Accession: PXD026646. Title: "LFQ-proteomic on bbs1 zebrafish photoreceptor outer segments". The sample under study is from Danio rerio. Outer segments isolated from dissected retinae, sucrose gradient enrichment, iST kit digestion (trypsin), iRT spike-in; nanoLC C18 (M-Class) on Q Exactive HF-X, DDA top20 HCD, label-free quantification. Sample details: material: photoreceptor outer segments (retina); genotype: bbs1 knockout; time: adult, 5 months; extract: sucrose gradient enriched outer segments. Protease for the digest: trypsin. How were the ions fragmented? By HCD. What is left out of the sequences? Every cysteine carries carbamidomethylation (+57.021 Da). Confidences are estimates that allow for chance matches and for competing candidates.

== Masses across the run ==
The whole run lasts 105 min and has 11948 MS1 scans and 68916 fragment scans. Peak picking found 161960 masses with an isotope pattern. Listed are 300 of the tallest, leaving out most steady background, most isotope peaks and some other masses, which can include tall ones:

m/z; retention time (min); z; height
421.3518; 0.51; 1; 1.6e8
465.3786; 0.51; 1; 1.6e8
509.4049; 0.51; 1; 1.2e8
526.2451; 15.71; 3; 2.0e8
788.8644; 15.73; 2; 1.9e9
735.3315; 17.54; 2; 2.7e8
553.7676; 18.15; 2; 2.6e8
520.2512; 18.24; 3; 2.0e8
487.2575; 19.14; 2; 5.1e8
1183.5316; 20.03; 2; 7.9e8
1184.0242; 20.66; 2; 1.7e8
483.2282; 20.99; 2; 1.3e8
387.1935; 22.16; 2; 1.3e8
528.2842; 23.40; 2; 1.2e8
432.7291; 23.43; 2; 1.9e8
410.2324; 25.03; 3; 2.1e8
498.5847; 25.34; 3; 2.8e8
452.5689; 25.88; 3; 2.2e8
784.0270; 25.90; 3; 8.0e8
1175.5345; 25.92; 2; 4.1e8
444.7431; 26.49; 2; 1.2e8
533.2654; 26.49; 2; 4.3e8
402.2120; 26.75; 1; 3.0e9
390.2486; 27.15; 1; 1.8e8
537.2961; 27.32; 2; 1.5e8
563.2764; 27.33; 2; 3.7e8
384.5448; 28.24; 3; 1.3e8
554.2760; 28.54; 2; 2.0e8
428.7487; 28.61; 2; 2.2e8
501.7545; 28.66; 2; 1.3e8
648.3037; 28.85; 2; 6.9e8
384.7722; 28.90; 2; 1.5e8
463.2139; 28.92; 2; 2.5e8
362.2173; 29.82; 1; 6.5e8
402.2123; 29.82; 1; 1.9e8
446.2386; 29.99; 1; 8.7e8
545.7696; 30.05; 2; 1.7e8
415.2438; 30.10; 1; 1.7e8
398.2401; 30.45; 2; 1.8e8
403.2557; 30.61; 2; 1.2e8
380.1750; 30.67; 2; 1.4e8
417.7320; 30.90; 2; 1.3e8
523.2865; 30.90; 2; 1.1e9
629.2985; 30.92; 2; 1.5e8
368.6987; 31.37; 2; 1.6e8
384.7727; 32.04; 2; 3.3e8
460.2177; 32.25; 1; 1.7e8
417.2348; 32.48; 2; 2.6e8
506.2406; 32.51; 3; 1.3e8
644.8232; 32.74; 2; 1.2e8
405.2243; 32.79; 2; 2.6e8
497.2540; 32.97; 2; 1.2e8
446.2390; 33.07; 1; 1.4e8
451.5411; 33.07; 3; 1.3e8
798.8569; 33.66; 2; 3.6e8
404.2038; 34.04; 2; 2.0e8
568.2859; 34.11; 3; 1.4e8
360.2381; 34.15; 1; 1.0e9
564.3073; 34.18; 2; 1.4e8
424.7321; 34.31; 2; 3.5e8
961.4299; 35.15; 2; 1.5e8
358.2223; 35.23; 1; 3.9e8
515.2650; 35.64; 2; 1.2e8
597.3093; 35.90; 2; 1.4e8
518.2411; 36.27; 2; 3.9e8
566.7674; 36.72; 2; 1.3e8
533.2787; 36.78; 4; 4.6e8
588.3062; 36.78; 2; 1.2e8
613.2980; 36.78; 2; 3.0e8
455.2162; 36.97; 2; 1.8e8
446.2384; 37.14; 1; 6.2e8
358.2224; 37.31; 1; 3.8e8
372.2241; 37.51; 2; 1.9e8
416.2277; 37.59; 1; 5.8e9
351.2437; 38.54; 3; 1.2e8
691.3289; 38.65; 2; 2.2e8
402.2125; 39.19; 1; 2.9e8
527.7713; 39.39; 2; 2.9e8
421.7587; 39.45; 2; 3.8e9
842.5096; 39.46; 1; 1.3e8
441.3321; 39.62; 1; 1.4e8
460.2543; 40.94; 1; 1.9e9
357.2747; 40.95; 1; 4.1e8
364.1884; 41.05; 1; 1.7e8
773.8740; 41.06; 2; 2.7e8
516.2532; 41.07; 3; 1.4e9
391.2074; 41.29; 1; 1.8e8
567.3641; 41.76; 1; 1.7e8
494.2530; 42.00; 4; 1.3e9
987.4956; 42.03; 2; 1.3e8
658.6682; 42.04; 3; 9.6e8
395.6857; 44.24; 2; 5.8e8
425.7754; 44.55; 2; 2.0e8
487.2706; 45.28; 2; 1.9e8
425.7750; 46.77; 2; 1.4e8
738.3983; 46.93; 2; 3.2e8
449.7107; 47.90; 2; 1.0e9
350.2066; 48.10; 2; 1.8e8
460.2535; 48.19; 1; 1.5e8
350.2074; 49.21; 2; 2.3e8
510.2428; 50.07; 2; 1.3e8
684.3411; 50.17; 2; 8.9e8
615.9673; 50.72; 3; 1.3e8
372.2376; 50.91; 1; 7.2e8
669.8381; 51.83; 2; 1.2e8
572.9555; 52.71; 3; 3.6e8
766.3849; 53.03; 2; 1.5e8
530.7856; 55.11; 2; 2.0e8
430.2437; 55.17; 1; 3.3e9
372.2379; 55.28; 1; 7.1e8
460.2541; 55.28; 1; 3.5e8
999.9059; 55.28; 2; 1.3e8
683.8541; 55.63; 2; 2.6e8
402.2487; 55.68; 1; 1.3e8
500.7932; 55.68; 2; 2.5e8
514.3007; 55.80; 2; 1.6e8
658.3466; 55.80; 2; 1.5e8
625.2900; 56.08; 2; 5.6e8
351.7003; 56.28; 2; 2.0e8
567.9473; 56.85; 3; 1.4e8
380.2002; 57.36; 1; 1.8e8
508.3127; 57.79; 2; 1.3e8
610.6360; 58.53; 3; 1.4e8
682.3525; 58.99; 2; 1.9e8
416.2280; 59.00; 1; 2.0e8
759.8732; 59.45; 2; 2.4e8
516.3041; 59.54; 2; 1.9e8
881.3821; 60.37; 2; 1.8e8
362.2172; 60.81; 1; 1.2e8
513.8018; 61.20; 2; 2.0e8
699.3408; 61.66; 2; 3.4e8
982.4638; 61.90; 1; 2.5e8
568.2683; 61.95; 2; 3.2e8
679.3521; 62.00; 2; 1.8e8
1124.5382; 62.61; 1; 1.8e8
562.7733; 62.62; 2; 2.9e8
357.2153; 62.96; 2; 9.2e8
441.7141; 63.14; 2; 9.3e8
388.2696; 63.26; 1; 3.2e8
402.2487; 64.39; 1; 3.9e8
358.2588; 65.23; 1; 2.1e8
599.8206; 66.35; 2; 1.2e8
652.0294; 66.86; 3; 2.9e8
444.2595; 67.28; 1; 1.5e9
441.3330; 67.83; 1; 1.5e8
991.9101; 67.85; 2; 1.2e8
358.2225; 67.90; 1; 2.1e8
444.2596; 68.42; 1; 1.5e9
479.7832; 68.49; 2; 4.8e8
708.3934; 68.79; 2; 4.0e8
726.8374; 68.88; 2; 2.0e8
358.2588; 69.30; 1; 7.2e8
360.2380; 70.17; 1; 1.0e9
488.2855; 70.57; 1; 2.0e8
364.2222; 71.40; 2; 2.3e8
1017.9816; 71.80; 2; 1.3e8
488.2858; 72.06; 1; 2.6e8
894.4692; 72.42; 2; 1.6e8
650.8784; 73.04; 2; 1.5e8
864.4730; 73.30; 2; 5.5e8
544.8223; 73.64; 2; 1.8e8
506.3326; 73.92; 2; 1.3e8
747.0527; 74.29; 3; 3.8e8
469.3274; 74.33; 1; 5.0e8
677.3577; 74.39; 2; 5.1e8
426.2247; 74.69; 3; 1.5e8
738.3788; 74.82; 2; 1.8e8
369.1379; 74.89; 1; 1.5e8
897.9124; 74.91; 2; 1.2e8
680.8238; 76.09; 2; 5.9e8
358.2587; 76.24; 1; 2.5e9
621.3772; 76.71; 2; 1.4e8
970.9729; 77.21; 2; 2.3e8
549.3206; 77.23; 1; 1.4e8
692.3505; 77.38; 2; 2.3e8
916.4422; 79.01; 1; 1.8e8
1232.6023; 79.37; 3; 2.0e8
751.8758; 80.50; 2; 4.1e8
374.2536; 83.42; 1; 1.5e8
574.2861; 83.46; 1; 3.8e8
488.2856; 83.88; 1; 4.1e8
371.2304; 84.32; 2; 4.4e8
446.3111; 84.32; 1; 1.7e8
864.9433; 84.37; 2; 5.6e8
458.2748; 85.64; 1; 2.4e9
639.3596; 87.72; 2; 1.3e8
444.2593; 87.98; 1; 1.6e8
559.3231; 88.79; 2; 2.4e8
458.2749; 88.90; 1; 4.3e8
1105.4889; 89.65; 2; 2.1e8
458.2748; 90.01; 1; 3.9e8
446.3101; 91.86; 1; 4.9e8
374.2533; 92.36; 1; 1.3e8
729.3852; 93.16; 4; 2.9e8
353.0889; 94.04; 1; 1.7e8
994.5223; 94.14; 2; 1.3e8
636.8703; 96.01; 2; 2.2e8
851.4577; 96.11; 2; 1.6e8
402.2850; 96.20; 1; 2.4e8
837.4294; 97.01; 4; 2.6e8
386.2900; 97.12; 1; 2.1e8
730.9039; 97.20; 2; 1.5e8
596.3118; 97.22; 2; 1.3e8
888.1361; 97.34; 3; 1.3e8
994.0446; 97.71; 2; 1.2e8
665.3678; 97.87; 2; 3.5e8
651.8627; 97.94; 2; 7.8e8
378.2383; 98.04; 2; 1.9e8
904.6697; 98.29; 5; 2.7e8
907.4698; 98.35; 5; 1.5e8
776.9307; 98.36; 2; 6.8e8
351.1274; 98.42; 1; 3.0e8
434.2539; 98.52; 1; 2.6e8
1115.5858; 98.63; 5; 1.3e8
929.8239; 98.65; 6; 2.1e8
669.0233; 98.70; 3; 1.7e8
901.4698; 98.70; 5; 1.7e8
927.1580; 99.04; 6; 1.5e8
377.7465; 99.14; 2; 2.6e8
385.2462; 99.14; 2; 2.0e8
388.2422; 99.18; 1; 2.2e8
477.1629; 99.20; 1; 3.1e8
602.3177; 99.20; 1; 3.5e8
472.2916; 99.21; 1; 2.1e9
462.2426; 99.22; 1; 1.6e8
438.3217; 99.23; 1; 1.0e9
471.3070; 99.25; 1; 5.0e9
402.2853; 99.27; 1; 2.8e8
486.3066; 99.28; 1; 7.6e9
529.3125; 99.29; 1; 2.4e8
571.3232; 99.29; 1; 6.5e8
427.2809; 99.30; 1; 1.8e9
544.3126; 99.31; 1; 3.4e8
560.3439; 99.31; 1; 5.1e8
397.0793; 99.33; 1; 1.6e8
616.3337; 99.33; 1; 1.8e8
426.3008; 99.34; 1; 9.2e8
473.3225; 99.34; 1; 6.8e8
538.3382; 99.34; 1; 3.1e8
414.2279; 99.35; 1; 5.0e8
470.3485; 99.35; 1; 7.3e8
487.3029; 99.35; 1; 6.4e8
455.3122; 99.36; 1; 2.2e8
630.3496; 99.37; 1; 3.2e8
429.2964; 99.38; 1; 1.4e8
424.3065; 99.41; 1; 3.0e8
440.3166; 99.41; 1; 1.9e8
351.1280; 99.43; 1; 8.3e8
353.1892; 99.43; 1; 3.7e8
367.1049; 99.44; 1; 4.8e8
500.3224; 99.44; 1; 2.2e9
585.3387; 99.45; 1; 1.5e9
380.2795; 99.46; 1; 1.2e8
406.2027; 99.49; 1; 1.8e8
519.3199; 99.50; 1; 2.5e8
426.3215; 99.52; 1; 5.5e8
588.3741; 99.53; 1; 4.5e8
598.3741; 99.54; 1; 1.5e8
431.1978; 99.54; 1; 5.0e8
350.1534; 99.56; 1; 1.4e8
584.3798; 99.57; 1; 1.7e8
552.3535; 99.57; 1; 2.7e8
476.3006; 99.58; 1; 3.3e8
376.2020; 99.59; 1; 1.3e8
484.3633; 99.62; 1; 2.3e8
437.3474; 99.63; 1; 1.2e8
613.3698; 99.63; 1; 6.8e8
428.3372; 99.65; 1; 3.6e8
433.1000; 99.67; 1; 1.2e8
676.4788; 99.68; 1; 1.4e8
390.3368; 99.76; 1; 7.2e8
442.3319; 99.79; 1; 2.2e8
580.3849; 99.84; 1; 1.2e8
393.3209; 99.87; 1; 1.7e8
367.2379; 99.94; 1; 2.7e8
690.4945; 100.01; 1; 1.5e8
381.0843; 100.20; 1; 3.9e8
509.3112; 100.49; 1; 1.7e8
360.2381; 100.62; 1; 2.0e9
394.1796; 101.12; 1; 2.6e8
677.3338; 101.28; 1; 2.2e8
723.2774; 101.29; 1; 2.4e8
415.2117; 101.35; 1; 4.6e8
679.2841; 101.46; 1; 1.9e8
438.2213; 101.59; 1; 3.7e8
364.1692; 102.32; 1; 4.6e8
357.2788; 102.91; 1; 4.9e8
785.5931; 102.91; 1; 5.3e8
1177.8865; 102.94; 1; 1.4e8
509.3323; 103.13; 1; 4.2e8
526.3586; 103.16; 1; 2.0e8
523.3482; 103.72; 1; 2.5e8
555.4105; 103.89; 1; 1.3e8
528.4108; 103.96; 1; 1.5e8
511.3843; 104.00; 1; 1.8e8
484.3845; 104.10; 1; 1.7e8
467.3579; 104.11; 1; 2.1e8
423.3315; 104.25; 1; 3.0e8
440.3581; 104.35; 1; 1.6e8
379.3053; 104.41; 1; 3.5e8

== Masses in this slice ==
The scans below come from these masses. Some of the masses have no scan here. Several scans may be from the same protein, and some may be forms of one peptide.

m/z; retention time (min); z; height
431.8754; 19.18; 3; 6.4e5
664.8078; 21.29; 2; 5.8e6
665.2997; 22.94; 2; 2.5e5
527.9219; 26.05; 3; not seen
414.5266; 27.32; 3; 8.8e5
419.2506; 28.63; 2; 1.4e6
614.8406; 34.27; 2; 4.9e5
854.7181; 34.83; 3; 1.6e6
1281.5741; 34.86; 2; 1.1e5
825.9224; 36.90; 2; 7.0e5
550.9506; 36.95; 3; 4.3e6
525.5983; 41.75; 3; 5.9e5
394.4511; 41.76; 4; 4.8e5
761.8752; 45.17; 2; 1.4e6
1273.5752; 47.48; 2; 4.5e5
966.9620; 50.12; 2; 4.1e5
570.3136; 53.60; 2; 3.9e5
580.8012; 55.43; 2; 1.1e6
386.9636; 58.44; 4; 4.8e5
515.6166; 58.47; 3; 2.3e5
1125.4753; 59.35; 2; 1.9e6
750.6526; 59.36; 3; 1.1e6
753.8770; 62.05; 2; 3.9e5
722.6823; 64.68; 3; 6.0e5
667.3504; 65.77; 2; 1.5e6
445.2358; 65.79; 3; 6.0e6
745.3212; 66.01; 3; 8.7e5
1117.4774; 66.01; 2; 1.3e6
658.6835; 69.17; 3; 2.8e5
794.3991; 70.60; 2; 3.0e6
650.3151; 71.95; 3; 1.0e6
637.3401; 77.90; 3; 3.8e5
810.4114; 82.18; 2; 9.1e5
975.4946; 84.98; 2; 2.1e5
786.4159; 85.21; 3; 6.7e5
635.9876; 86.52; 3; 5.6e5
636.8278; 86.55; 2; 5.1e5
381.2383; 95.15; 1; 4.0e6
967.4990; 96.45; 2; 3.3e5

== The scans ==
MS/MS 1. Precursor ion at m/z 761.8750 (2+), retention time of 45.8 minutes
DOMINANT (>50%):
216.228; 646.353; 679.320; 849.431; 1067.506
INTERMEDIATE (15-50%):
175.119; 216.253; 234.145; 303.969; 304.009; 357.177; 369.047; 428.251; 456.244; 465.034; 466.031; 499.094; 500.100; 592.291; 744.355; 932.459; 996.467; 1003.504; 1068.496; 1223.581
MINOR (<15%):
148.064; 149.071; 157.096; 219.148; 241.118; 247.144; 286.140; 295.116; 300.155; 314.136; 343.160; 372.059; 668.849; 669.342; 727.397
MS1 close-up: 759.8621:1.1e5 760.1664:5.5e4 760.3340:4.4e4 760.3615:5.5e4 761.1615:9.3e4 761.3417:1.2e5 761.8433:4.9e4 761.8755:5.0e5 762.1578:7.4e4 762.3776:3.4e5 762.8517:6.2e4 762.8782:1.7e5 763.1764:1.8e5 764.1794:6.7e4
Explained peaks: 234.145: y2 +SK | 592.291: y6 | 679.320: y7 +S | 849.431: y9 +GI | 996.467: y10 +M(+15.99) | 1067.506: y11 +A | 1223.581: y13 +GV | 668.849: y14 2+ +I | 300.155: b3 +ADI | 357.177: b4 +G | 456.244: b5 +V | 1003.504: y11-CH4SO | 428.251: a5 | 286.140: internal DIG
Peptide call: ADIGVAM(+15.99)GISGSDVSK (0.99)

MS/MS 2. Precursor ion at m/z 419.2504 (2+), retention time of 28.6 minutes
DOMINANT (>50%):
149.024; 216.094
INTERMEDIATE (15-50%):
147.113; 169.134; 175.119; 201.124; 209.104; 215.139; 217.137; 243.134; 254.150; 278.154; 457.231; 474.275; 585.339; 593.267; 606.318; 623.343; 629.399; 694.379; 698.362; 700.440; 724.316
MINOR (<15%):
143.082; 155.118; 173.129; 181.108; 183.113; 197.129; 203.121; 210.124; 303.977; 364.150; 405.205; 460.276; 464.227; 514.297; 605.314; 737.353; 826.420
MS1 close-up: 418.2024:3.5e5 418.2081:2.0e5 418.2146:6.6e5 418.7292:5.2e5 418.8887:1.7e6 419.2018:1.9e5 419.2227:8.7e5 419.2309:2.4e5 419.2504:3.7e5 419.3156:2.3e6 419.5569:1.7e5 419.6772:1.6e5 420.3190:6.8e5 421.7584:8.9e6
Explained peaks: 147.113: y1 +K | 629.399: y6 | 700.440: y7 +A | 209.104: b2 +HA | 201.124: y2-NH3 | 181.108: a2
Peptide call: HAIVQAAK (0.50)

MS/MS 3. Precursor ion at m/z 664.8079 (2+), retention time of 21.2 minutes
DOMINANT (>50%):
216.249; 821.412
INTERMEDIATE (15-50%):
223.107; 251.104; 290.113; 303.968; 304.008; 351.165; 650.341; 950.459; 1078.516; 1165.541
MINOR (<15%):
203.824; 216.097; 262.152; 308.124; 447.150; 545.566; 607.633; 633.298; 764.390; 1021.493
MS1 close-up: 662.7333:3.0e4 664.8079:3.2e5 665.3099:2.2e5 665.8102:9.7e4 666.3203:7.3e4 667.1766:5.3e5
Explained peaks: 262.152: y2 +SR | 650.341: y6 | 764.390: y7 +N | 821.412: y8 +G | 950.459: y9 +E | 1021.493: y10 +A | 1078.516: y11 +G | 1165.541: y12 +S | 251.104: b2 +YS | 308.124: b3 +G | 290.113: b3-H2O | 223.107: a2 | 216.097: internal SGA
Peptide call: YSGAEGNSSTLSR (0.99)

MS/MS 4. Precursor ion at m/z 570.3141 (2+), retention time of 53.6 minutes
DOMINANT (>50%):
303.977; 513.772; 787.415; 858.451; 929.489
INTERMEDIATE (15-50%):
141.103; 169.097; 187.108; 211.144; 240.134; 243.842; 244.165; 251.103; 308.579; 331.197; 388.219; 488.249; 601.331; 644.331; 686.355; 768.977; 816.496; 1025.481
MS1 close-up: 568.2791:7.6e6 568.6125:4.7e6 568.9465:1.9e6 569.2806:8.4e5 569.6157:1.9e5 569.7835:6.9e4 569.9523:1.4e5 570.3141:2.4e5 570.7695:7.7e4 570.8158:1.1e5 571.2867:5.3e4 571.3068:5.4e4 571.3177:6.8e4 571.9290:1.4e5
Explained peaks: 388.219: y4 | 601.331: y6 +VN | 787.415: y7 +W | 858.451: y8 +A | 929.489: y9 +A | 513.772: y10 2+ +P | 211.144: b2 +IP | 187.108: y2-NH3 | 141.103: internal PA-CO | 169.097: internal PA | 240.134: internal PAA
Peptide call: IPAAWVNPSGK (0.99)

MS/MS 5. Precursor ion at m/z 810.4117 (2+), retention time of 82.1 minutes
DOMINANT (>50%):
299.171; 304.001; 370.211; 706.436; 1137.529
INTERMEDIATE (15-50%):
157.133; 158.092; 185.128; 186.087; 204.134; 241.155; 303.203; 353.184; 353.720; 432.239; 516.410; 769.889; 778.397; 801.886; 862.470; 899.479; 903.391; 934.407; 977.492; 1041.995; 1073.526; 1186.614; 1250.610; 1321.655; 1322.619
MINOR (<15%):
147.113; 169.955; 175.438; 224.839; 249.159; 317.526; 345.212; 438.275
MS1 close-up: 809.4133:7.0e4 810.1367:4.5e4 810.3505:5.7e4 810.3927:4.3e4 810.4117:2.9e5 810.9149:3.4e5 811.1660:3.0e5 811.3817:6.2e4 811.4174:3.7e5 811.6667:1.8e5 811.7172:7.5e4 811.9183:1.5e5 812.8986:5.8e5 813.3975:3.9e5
Explained peaks: 147.113: y1 +K | 204.134: y2 +G | 303.203: y3 +V | 862.470: y8 | 977.492: y9 +D | 1137.529: y10 +C | 1250.610: y11 +L | 1321.655: y12 +A | 185.128: b2 +AL | 299.171: b3 +N | 370.211: b4 +A | 1073.526: y10-CH4SO | 1186.614: y11-CH4SO | 353.184: b4-NH3 | 157.133: a2 | 158.092: internal NA-CO | 186.087: internal NA
Peptide call: ALNALCDGLM(+15.99)LEVGK (0.99)

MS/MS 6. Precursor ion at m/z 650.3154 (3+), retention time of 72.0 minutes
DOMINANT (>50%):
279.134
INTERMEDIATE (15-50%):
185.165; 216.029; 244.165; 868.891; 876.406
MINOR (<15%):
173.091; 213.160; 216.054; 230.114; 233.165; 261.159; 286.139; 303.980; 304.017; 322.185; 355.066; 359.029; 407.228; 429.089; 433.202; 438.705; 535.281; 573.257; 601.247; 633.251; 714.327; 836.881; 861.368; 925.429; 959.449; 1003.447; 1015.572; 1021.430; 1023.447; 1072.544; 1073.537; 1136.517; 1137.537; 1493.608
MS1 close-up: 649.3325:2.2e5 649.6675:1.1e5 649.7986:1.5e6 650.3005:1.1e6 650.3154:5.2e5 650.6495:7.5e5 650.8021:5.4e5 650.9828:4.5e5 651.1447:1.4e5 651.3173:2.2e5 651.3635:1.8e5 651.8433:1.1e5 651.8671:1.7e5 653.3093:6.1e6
Explained peaks: 244.165: y2 +PK | 407.228: y3 +Y | 535.281: y4 +Q | 876.406: y7 +PED | 438.705: y7 2+ | 1023.447: y8 +M(+15.99) | 1136.517: y9 +L | 868.891: y14 2+ | 925.429: y15 2+ +L | 213.160: b2 +VL | 714.327: b6 | 1073.537: b9 +VLM(+15.99) | 959.449: y8-CH4SO | 185.165: a2 | 633.251: internal PEDQY
Peptide call: VLGFCHVLM(+15.99)PEDQYPK (0.99)

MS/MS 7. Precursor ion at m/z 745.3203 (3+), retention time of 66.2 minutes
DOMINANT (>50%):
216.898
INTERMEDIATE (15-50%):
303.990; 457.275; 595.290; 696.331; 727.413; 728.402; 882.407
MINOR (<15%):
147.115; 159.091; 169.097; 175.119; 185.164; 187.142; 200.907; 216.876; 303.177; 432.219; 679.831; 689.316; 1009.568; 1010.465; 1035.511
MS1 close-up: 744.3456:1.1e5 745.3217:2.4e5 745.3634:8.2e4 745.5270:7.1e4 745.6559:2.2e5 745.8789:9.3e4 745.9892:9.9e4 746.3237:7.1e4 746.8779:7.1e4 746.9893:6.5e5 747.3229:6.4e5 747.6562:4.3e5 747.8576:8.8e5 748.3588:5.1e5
Explained peaks: 175.119: y1 +R | 303.177: y2 +Q | 432.219: y3 +E | 595.290: y4 +Y | 696.331: y5 +T | 882.407: y6 +W | 1010.465: y7 +Q | 159.091: W immonium
Peptide call: AMNDLEDSYGQQWTYEQR (0.85)

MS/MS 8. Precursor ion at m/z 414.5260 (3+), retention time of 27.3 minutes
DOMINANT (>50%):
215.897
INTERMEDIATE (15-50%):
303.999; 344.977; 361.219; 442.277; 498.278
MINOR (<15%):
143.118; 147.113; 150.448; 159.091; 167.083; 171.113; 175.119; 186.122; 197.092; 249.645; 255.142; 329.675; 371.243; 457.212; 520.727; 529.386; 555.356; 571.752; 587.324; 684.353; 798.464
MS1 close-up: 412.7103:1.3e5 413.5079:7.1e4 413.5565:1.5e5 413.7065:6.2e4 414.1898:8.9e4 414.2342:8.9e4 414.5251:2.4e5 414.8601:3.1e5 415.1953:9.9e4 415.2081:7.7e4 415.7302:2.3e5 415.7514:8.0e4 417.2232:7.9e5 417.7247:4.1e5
Explained peaks: 175.119: y1 +R | 361.219: y3 +SV | 498.278: y4 +H | 249.645: y4 2+ | 684.353: y5 +W | 457.212: y7 2+ +ND | 571.752: y9 2+ +ND | 197.092: b2-NH3 | 186.122: a2 | 159.091: W immonium
Peptide call: VNDNDWHSVR (0.99)

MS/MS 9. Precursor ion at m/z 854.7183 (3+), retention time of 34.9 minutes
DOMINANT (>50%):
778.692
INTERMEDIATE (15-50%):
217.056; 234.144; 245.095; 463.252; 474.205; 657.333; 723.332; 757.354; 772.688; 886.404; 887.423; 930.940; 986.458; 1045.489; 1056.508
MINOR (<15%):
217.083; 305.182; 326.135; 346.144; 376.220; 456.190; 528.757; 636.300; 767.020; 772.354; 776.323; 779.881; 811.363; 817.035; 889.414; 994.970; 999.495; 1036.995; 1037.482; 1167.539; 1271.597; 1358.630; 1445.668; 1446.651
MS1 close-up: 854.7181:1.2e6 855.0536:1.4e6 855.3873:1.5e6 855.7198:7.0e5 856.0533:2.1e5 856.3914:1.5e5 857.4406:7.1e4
Explained peaks: 234.144: y2 +SK | 305.182: y3 +A | 376.220: y4 +A | 463.252: y5 +S | 657.333: y7 +GH | 772.354: y8 +D | 886.404: y9 +N | 999.495: y10 +L | 1056.508: y11 +G | 528.757: y11 2+ | 1271.597: y13 +SQ | 636.300: y13 2+ | 1358.630: y14 +S | 1445.668: y15 +S | 723.332: y15 2+ | 779.881: y16 2+ +I | 887.423: y18 2+ +SQ | 930.940: y19 2+ +S | 994.970: y20 2+ +Q | 1045.489: y21 2+ +T | 1167.539: y23 2+ +PM(+15.99) | 778.692: y23 3+ | 817.035: y24 3+ +D | 326.135: b3 +(+42.01)-ADP | 986.458: y20-NH3 2+ | 245.095: internal PM(+15.99) | 346.144: internal PM(+15.99)T | 474.205: internal PM(+15.99)TQ
Peptide call: (+42.01)-ADPM(+15.99)TQSSQISSSQGLNDGHSAASK (0.99)

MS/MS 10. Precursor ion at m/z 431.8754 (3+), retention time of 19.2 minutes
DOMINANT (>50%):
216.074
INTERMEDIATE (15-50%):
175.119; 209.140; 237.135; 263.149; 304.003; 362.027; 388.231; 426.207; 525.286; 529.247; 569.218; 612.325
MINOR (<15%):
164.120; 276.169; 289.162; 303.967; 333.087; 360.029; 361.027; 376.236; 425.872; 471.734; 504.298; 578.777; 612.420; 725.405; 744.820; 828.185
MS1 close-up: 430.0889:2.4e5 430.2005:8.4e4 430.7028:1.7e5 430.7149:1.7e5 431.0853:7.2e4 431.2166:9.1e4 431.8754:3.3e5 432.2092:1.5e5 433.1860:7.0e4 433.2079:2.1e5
Explained peaks: 175.119: y1 +R | 289.162: y2 +N | 388.231: y3 +V | 525.286: y4 +H | 263.149: y4 2+ | 612.325: y5 +S | 725.405: y6 +L | 471.734: y8 2+ +GC | 529.247: y9 2+ +D | 578.777: y10 2+ +V | 237.135: b2 +HV | 569.218: b5 +DGC | 209.140: a2 | 425.872: parent-H2O 3+ | 333.087: internal DGC | 426.207: parent-H2O 3+ iso1
Peptide call: HVDGCLSHVNR (0.99)

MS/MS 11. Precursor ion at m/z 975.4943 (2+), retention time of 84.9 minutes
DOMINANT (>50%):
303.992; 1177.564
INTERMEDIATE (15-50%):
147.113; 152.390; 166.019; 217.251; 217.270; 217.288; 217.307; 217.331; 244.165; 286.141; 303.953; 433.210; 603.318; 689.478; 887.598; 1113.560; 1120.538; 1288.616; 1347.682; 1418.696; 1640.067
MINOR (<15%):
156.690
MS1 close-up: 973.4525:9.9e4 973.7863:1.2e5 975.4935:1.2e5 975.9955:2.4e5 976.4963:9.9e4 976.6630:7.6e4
Explained peaks: 147.113: y1 +K | 244.165: y2 +P | 1120.538: y9 | 1177.564: y10 +G | 1347.682: y12 +GL | 1418.696: y13 +A | 286.141: b3 +GDL | 433.210: b4 +F | 603.318: b6 +VA
Peptide call: GDLFVAGLGPNM(+15.99)YQNLPK (0.90)

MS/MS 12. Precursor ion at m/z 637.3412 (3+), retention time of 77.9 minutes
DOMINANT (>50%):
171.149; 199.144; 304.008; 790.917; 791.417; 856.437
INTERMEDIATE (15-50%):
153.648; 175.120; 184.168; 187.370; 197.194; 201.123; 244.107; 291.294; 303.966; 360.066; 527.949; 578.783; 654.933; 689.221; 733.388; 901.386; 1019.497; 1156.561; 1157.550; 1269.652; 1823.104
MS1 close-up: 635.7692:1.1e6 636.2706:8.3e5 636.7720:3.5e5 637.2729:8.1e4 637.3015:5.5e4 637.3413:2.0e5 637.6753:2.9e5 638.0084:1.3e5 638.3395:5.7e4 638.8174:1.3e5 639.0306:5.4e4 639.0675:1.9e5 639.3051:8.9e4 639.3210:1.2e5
Explained peaks: 175.120: y1 +R | 1019.497: y9 | 1156.561: y10 +H | 578.783: y10 2+ | 1269.652: y11 +I | 790.917: y14 2+ +PTI | 856.437: y15 2+ +M | 199.144: b2 +VV | 733.388: y13-H2O 2+ | 171.149: a2 | 201.123: internal SL | 791.417: y14 2+ iso1
Peptide call: VVMPTIIHTEAEDVSLR (0.90)

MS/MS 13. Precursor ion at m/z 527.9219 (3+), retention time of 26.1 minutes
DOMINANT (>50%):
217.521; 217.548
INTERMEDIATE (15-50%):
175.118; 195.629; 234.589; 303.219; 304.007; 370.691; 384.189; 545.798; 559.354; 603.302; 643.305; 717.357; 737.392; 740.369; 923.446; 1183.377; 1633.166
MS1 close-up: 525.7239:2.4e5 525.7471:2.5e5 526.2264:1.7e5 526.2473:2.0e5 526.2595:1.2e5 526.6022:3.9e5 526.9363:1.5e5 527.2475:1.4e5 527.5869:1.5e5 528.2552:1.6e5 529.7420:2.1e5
Explained peaks: 175.118: y1 +R | 559.354: y5 | 603.302: y10 2+ | 717.357: y12 2+ +DI
Peptide call: M(+15.99)DIDHEHQALVTR isolated at M+1 (0.90)

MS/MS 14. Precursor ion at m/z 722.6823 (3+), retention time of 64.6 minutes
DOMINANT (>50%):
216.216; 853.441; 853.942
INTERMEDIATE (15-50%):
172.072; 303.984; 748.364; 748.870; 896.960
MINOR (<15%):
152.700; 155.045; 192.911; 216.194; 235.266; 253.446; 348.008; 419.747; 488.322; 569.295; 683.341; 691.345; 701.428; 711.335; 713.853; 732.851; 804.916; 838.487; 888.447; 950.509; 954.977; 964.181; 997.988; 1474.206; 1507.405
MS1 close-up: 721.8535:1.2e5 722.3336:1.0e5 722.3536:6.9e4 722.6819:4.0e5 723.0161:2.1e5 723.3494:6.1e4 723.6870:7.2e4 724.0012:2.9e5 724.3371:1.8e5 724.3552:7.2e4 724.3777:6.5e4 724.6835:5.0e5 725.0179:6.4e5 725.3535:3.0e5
Explained peaks: 488.322: y4 | 701.428: y6 +NV | 838.487: y7 +H | 419.747: y7 2+ | 691.345: y11 2+ | 748.364: y12 2+ +N | 804.916: y13 2+ +L | 853.441: y14 2+ +P | 896.960: y15 2+ +S | 997.988: y17 2+ +SD | 172.072: b2 +GN | 888.447: y15-NH3 2+ | 155.045: b2-NH3 | 748.870: y12 2+ iso1 | 853.942: y14 2+ iso1
Peptide call: GNSDSPLNDNQWHNVVITR (0.99)

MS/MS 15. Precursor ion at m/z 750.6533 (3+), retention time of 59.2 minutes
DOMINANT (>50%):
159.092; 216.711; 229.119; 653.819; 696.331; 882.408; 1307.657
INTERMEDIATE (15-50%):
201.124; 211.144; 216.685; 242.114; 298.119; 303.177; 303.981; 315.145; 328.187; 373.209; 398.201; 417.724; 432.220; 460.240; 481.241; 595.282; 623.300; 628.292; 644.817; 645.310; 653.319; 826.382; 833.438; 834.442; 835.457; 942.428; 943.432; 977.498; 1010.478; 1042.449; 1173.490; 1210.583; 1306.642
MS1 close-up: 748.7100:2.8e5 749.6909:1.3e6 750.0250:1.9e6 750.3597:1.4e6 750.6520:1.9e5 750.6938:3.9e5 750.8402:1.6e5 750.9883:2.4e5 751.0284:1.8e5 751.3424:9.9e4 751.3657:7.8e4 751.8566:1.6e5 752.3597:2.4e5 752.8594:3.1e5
Against scan 7, the neutral mass is about 16.00 Da heavier. Recurring here: scan 7's y2, y3, y4, y5 and y6.
Explained peaks: 303.177: y2 +QR | 432.220: y3 +E | 595.282: y4 +Y | 696.331: y5 +T | 882.408: y6 +W | 159.092: W immonium
Peptide call: AM(+15.99)NDLEDSYGQQWTYEQR (0.90)

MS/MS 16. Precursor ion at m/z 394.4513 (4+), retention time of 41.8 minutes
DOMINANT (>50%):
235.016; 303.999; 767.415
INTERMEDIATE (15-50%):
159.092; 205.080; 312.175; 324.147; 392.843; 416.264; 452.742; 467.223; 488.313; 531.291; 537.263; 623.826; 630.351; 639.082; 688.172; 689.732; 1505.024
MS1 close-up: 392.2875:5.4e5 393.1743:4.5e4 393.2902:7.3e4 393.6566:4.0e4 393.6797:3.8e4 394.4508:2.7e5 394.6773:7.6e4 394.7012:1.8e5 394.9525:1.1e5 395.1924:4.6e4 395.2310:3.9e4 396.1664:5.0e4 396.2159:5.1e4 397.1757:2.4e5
Explained peaks: 416.264: y3 +IQR | 531.291: y4 +D | 630.351: y5 +V | 767.415: y6 +H | 452.742: y7 2+ +H | 623.826: y10 2+ +GVW | 537.263: y8-NH3 2+ | 467.223: b5-H2O | 324.147: internal WH | 159.092: W immonium
Peptide call: VNDGVWHHVDIQR (0.99)

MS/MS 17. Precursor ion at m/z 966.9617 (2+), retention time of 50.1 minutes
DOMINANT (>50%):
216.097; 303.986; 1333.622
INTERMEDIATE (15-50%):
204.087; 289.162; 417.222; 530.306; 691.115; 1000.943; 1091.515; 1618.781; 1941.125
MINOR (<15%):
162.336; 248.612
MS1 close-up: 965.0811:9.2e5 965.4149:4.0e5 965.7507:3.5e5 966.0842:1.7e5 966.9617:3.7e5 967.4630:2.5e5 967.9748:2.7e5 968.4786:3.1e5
Explained peaks: 289.162: y2 +NR | 417.222: y3 +Q | 530.306: y4 +I | 1091.515: y9 | 1333.622: y11 +NQ | 1618.781: y14 +GDI | 216.097: b2 +SQ
Peptide call: SQVGDINQGDQNFIQNR (0.90)

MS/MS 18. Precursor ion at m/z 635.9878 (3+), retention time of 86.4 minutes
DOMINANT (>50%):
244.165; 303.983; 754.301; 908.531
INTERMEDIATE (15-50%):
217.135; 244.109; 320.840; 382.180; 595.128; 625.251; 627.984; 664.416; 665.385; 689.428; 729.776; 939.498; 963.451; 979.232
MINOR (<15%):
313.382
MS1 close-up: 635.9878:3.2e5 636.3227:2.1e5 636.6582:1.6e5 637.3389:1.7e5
Explained peaks: 244.165: y2 +PK | 664.416: y6 | 908.531: y8 +PF | 625.251: b6 | 754.301: b7 +E
Peptide call: (+42.01)-SAHSAEEPFPFHGLLPK (0.90)

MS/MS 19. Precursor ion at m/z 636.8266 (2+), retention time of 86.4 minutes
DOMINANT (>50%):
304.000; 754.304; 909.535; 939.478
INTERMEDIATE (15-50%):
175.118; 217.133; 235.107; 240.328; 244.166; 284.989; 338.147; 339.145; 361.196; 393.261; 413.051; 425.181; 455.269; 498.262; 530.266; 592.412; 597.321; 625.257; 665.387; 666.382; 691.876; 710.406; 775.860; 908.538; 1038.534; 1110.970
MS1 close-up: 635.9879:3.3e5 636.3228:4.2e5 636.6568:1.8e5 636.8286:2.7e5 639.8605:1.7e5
Explained peaks: 175.118: y1 +R | 361.196: y2 +W | 498.262: y3 +H | 597.321: y4 +V | 710.406: y5 +L | 939.478: y7 +ND | 1038.534: y8 +V | 235.107: b2 +FS
Peptide call: FSVNDLVHWR (0.99)

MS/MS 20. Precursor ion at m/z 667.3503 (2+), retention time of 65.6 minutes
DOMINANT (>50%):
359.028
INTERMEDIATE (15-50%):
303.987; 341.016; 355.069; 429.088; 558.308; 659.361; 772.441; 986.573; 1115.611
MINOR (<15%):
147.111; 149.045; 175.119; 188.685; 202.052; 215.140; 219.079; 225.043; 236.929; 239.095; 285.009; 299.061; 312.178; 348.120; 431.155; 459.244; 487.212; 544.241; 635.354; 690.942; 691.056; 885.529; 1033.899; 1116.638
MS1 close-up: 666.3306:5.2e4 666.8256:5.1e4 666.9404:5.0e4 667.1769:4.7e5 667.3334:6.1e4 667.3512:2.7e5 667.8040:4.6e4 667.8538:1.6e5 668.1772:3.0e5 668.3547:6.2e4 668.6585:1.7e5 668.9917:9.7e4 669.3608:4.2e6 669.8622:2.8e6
Explained peaks: 175.119: y1 +R | 312.178: y2 +H | 459.244: y3 +F | 558.308: y4 +V | 659.361: y5 +T | 772.441: y6 +I | 885.529: y7 +L | 986.573: y8 +T | 1115.611: y9 +E | 219.079: b2 +AM(+15.99) | 348.120: b3 +E | 431.155: b4-H2O | 544.241: b5-H2O
Peptide call: AM(+15.99)ETLITVFHR (0.99)

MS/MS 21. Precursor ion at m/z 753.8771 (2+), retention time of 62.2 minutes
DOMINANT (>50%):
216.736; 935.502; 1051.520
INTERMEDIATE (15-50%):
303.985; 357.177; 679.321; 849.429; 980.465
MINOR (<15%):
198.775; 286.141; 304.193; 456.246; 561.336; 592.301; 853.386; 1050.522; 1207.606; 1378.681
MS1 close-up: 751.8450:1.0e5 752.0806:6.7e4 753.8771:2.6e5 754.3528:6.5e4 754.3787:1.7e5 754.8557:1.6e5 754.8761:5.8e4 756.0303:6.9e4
Compared with scan 1, this peptide measures about 16.00 Da lighter. Shared peaks include that scan's b4, b5, y6, y7 and y9. Moved by the same mass: that scan's y10 to 980.465, y11 to 1051.520, y13 to 1207.606.
Explained peaks: 592.301: y6 | 679.321: y7 +S | 849.429: y9 +GI | 980.465: y10 +M | 1051.520: y11 +A | 1207.606: y13 +GV | 357.177: b4 | 456.246: b5 +V | 286.141: internal DIG
Peptide call: ADIGVAMGISGSDVSK (0.90)

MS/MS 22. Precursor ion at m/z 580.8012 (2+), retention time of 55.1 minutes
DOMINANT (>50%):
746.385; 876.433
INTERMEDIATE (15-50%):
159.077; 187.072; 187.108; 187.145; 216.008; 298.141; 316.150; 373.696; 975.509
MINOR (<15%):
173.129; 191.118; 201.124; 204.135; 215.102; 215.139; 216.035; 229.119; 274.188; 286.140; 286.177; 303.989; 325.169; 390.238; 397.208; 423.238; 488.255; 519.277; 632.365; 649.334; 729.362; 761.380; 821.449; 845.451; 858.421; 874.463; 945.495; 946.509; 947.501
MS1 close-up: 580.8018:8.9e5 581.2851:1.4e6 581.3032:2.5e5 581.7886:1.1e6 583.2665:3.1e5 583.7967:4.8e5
Explained peaks: 423.238: y3 +TFR | 649.334: y5 +PE | 325.169: y5 2+ | 746.385: y6 +P | 373.696: y6 2+ | 845.451: y7 +V | 946.509: y8 +T | 215.102: b2 +DV | 316.150: b3 +T | 729.362: y6-NH3 | 298.141: b3-H2O | 397.208: b4-H2O | 187.108: a2 | 173.129: internal VT-CO | 201.124: internal VT
Peptide call: DVTVPPETFR (0.99)
Probably co-isolated: DAVEDLESVGK [z=2] - 187.072: b2 | 204.135: y2 | 286.140: b3 | 390.238: y4 | 519.277: y5 | 632.365: y6 | 876.433: y8

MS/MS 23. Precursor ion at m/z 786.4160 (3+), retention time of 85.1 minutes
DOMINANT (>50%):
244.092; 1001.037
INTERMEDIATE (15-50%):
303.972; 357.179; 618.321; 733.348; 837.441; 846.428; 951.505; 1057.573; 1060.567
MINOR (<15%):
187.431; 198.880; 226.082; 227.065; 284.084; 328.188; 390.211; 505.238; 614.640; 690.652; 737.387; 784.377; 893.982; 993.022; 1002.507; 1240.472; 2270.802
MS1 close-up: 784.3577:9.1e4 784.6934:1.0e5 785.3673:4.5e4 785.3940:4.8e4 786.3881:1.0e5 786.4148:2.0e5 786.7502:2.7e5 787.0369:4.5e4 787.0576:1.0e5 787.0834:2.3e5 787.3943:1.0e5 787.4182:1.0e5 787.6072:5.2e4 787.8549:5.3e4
Explained peaks: 390.211: y3 +NTR | 505.238: y4 +D | 618.321: y5 +I | 733.348: y6 +D | 846.428: y7 +L | 1060.567: y9 +TL | 737.387: y13 2+ | 837.441: y15 2+ +TV | 893.982: y16 2+ +L | 951.505: y17 2+ +D | 1001.037: y18 2+ +V | 1057.573: y19 2+ +I | 244.092: b2 +DQ | 357.179: b3 +I | 226.082: b2-H2O | 227.065: b2-NH3 | 328.188: internal IVD
Peptide call: DQIVDLTVGNNKTLLDIDNTR (0.99)

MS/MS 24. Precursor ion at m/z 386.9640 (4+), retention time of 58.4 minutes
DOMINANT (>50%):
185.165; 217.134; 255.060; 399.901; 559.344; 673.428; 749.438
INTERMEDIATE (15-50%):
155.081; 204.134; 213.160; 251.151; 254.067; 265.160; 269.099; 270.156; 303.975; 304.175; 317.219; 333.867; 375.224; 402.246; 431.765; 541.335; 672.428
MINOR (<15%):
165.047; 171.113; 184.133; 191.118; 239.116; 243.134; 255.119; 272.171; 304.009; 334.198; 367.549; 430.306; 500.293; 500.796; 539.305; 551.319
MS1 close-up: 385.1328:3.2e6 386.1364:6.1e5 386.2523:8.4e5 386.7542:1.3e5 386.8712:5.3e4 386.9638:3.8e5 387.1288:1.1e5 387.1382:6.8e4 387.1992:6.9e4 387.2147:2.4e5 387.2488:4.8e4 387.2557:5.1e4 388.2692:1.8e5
Explained peaks: 402.246: y3 +VQR | 539.305: y4 +H | 270.156: y4 2+ | 749.438: y6 +PL | 375.224: y6 2+ | 431.765: y7 2+ +L | 500.293: y8 2+ +H | 333.867: y8 3+ | 367.549: y9 3+ +T | 399.901: y10 3+ +P | 500.796: y8 2+ iso1
Peptide call: EAFPTHLPLHVQR (0.99)

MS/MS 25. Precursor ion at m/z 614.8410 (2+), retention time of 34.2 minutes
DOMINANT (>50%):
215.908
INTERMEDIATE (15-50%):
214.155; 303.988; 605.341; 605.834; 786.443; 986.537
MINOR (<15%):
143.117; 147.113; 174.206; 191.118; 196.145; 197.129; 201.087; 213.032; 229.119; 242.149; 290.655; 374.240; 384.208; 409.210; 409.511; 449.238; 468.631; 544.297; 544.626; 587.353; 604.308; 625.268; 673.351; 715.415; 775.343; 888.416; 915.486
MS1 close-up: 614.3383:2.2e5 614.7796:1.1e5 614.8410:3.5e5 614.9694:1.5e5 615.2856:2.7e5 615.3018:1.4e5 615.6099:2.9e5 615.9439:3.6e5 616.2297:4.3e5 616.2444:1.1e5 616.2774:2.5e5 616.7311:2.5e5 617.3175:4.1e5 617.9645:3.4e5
Explained peaks: 147.113: y1 +K | 374.240: y4 +GGI | 587.353: y6 +NV | 715.415: y7 +Q | 786.443: y8 +A | 915.486: y9 +E | 986.537: y10 +A | 242.149: b2 +QI | 449.238: y9-H2O 2+ | 214.155: a2 | 605.341: parent-H2O 2+ | 605.834: parent-NH3 2+ | 201.087: internal AE
Peptide call: QIAEAQNVGGIK isolated at M+1 (0.99)

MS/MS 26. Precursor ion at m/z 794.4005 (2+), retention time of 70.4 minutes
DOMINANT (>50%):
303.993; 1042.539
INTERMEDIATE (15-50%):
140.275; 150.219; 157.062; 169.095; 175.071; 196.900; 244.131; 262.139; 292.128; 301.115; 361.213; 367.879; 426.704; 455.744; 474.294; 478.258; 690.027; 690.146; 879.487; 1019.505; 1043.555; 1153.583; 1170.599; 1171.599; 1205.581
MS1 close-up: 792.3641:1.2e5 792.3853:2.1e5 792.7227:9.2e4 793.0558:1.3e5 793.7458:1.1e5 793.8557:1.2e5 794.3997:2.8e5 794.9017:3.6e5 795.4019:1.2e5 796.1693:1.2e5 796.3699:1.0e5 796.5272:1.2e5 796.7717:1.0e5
Explained peaks: 262.139: y2 +DK | 361.213: y3 +V | 474.294: y4 +L | 879.487: y7 +EYI | 1042.539: y8 +Y | 1170.599: y9 +Q | 175.071: b2 +SS | 244.131: y2-H2O | 1153.583: y9-NH3 | 157.062: b2-H2O | 301.115: b4-H2O | 292.128: internal QY | 1171.599: y9 iso1
Peptide call: SSSGVQYEYILVDK (0.99)

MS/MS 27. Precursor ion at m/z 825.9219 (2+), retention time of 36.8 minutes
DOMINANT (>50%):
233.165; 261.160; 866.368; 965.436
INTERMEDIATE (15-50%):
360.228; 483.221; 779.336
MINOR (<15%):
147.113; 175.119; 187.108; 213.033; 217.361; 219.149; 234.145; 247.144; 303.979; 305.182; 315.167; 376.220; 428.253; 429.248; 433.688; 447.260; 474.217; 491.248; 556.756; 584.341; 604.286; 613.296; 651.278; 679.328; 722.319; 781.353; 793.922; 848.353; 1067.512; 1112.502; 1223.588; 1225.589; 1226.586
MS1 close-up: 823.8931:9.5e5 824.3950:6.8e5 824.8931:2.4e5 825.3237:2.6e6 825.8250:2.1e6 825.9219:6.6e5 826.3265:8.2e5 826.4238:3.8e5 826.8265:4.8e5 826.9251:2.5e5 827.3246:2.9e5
Compared with scan 1, this peptide measures about 128.09 Da heavier. Recurring here: that scan's y2, y7, y11 and y13. Shifted by that mass: that scan's b3 to 428.253 (b4 here), b5 to 584.341 (b6 here).
Explained peaks: 147.113: y1 +K | 234.145: y2 +S | 679.328: y7 | 1067.512: y11 | 1223.588: y13 +GV | 315.167: b3 +KAD | 428.253: b4 +I | 584.341: b6 +GV | 793.922: parent-CH4SO 2+
Peptide call: KADIGVAM(+15.99)GISGSDVSK (0.90)

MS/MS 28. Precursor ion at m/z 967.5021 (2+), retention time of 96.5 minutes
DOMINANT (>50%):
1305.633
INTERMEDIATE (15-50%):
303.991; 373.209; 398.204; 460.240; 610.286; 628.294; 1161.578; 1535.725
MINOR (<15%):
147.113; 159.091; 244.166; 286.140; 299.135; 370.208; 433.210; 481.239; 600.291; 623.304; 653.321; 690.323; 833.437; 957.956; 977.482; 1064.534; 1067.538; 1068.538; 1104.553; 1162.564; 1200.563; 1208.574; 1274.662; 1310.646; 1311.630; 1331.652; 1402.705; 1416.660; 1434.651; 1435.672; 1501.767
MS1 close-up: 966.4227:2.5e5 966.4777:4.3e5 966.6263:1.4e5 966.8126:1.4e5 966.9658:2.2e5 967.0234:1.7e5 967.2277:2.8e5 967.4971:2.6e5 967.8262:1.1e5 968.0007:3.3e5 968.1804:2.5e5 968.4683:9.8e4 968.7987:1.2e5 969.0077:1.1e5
Against scan 11, the neutral mass is about 15.98 Da lighter. The peaks in common include scan 11's b3, b4, y1 and y2. Moved by the same mass: scan 11's y9 to 1104.553, y10 to 1161.578, y13 to 1402.705.
Explained peaks: 147.113: y1 +K | 244.166: y2 +P | 1104.553: y9 | 1161.578: y10 +G | 1274.662: y11 +L | 1402.705: y13 +AG | 1501.767: y14 +V | 286.140: b3 +GDL | 433.210: b4 +F
Peptide call: GDLFVAGLGPNMYQNLPK (0.90)

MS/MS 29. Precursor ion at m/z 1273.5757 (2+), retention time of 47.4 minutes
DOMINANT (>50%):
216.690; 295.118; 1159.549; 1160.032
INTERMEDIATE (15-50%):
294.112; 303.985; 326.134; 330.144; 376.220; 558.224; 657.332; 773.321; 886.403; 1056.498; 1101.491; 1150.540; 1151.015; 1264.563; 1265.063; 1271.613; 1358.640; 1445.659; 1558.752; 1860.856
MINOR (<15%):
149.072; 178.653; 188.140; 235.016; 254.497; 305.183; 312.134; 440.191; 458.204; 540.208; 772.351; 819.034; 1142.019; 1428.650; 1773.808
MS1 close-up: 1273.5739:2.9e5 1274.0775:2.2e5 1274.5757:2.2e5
Relative to scan 9, the neutral mass is about 16.00 Da lighter. Shared peaks include that scan's y4, y7, y8, y9, y11, y13, y14 and y15. Shifted by that mass, divided by the ion's charge: scan 9's y23 2+ to 1159.549.
Explained peaks: 305.183: y3 +ASK | 376.220: y4 +A | 657.332: y7 +GHS | 772.351: y8 +D | 886.403: y9 +N | 1056.498: y11 +GL | 1271.613: y13 +SQ | 1358.640: y14 +S | 1445.659: y15 +S | 1558.752: y16 +I | 1773.808: y18 +SQ | 1860.856: y19 +S | 1159.549: y23 2+ | 326.134: b3 +(+42.01)-ADP | 558.224: b5 +MT | 773.321: b7 +QS | 1101.491: b10 +SQI | 1428.650: y15-NH3 | 1150.540: y23-H2O 2+ | 1151.015: y23-NH3 2+ | 540.208: b5-H2O | 1264.563: parent-H2O 2+ | 1265.063: parent-NH3 2+
Peptide call: (+42.01)-ADPMTQSSQISSSQGLNDGHSAASK (0.99)

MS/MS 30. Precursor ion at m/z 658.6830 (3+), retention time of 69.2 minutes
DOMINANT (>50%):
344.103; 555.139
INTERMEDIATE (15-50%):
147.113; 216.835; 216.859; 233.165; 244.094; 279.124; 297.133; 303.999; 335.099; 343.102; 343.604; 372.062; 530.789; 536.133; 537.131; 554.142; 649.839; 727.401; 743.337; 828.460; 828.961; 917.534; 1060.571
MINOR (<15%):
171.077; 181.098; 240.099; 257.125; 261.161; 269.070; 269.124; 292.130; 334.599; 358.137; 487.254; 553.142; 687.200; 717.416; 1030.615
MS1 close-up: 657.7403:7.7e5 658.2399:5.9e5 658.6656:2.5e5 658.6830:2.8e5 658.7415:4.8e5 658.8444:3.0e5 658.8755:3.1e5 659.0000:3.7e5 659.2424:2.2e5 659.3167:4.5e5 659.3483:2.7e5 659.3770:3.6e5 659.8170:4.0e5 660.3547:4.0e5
Explained peaks: 147.113: y1 +K | 487.254: y4 +PQD | 828.460: y15 2+ | 171.077: b2-H2O | 828.961: y15 2+ iso1
Peptide call: TSEPNGLILFTQGKPQDK isolated at M+1 (0.60)

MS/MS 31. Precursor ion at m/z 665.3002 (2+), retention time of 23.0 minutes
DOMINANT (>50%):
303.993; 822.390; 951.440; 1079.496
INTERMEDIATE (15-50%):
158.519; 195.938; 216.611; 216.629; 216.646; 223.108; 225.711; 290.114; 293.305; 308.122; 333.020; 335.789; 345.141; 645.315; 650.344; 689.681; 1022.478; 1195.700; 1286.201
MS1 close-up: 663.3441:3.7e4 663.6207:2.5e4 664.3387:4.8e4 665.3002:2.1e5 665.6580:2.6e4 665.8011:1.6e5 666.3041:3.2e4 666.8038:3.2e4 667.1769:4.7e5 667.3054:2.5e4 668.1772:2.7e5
Against scan 3, this peptide measures about 0.98 Da heavier. Recurring here: scan 3's b3 and y6. Shifted by that mass: that scan's y8 to 822.390, y9 to 951.440, y10 to 1022.478, y11 to 1079.496.
Explained peaks: 650.344: y6 | 822.390: y8 +GN(+0.98) | 951.440: y9 +E | 1022.478: y10 +A | 1079.496: y11 +G | 308.122: b3 +YSG | 290.114: b3-H2O | 223.108: a2 | 345.141: internal SGAE
Peptide call: YSGAEGN(+0.98)SSTLSR (0.90)

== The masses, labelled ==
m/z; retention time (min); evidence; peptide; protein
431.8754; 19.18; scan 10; HVDGCLSHVNR; rtn3
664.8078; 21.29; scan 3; YSGAEGNSSTLSR; s100a10b
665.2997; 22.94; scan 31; YSGAEGN(+0.98)SSTLSR; s100a10b
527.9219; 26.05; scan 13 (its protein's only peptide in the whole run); M(+15.99)DIDHEHQALVTR isolated at M+1; myo6a (rests on one peptide)
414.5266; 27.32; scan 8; VNDNDWHSVR; nrxn3b
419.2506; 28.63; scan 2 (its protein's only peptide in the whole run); HAIVQAAK (uncertain); cpne2, if the peptide is right (rests on one peptide)
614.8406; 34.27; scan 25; QIAEAQNVGGIK isolated at M+1; nrxn3b
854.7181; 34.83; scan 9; (+42.01)-ADPM(+15.99)TQSSQISSSQGLNDGHSAASK; rtn3
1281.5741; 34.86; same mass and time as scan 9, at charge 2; (+42.01)-ADPM(+15.99)TQSSQISSSQGLNDGHSAASK; rtn3
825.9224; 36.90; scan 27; KADIGVAM(+15.99)GISGSDVSK; atp1a3b
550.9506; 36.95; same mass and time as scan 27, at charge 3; KADIGVAM(+15.99)GISGSDVSK; atp1a3b
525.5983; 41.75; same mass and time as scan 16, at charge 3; VNDGVWHHVDIQR; nrxn3b
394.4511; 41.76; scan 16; VNDGVWHHVDIQR; nrxn3b
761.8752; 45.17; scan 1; ADIGVAM(+15.99)GISGSDVSK; atp1a3b
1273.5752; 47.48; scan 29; (+42.01)-ADPMTQSSQISSSQGLNDGHSAASK; rtn3
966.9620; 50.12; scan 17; SQVGDINQGDQNFIQNR; pmela
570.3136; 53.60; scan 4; IPAAWVNPSGK; tpp2
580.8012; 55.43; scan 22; DVTVPPETFR; rtn3
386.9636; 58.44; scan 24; EAFPTHLPLHVQR; tpp2
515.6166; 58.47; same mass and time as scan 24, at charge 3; EAFPTHLPLHVQR; tpp2
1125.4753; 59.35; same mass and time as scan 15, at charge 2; AM(+15.99)NDLEDSYGQQWTYEQR; atp1a3b
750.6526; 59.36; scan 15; AM(+15.99)NDLEDSYGQQWTYEQR; atp1a3b
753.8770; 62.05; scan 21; ADIGVAMGISGSDVSK; atp1a3b
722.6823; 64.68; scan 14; GNSDSPLNDNQWHNVVITR; nrxn3b
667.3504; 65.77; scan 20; AM(+15.99)ETLITVFHR; s100a10b
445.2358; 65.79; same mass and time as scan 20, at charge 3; AM(+15.99)ETLITVFHR; s100a10b
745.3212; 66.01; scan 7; AMNDLEDSYGQQWTYEQR; atp1a3b
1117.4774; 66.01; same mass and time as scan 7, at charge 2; AMNDLEDSYGQQWTYEQR; atp1a3b
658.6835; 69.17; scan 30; TSEPNGLILFTQGKPQDK isolated at M+1 (uncertain); nrxn3b, if the peptide is right
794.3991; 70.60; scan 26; SSSGVQYEYILVDK; echs1
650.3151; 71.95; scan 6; VLGFCHVLM(+15.99)PEDQYPK; atp1a3b
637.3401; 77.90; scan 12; VVMPTIIHTEAEDVSLR; nrxn3b
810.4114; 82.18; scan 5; ALNALCDGLM(+15.99)LEVGK; echs1
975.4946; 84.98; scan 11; GDLFVAGLGPNM(+15.99)YQNLPK; nrxn3b
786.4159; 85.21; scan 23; DQIVDLTVGNNKTLLDIDNTR; KRT9 of Homo sapiens (or a close relative), a contaminant
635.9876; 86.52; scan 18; (+42.01)-SAHSAEEPFPFHGLLPK; tpp2
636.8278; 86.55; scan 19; FSVNDLVHWR; rtn3
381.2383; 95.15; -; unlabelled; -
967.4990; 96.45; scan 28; GDLFVAGLGPNMYQNLPK; nrxn3b

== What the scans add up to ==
- Scans 1, 6, 7, 15, 21 and 27: 4 peptides of Sodium/potassium-transporting ATPase subunit alpha (atp1a3b, Q4KMK4). These scans cover residues 552-567, 727-743 and 894-911 of its 1023 residues.
- Scans 3, 20 and 31: 2 peptides of Protein S100 (s100a10b, Q7ZVA4). These scans cover residues 8-31 of its 100 residues.
- Scans 4, 18 and 24: 3 peptides of Tripeptidyl-peptidase 2 (tpp2, R4GDQ0). These scans cover residues 2-18, 99-109 and 1061-1073 of its 1263 residues.
- Scans 5 and 26: 2 peptides of Enoyl-CoA hydratase, mitochondrial (echs1, Q7ZZ04). These scans cover residues 28-41 and 58-72 of its 291 residues.
- Scans 8, 11, 12, 14, 16, 25 and 28: 6 peptides of Neurexin-3b (nrxn3b, A1XQY1). These scans cover residues 548-560, 636-647, 707-723, 773-782, 945-963 and 992-1009 of its 1686 residues. Scan 30 may belong here too.
- Scans 9, 10, 19, 22 and 29: 4 peptides of Reticulon (rtn3, Q7ZUD6). These scans cover residues 2-26, 30-39, 107-116 and 118-128 of its 221 residues.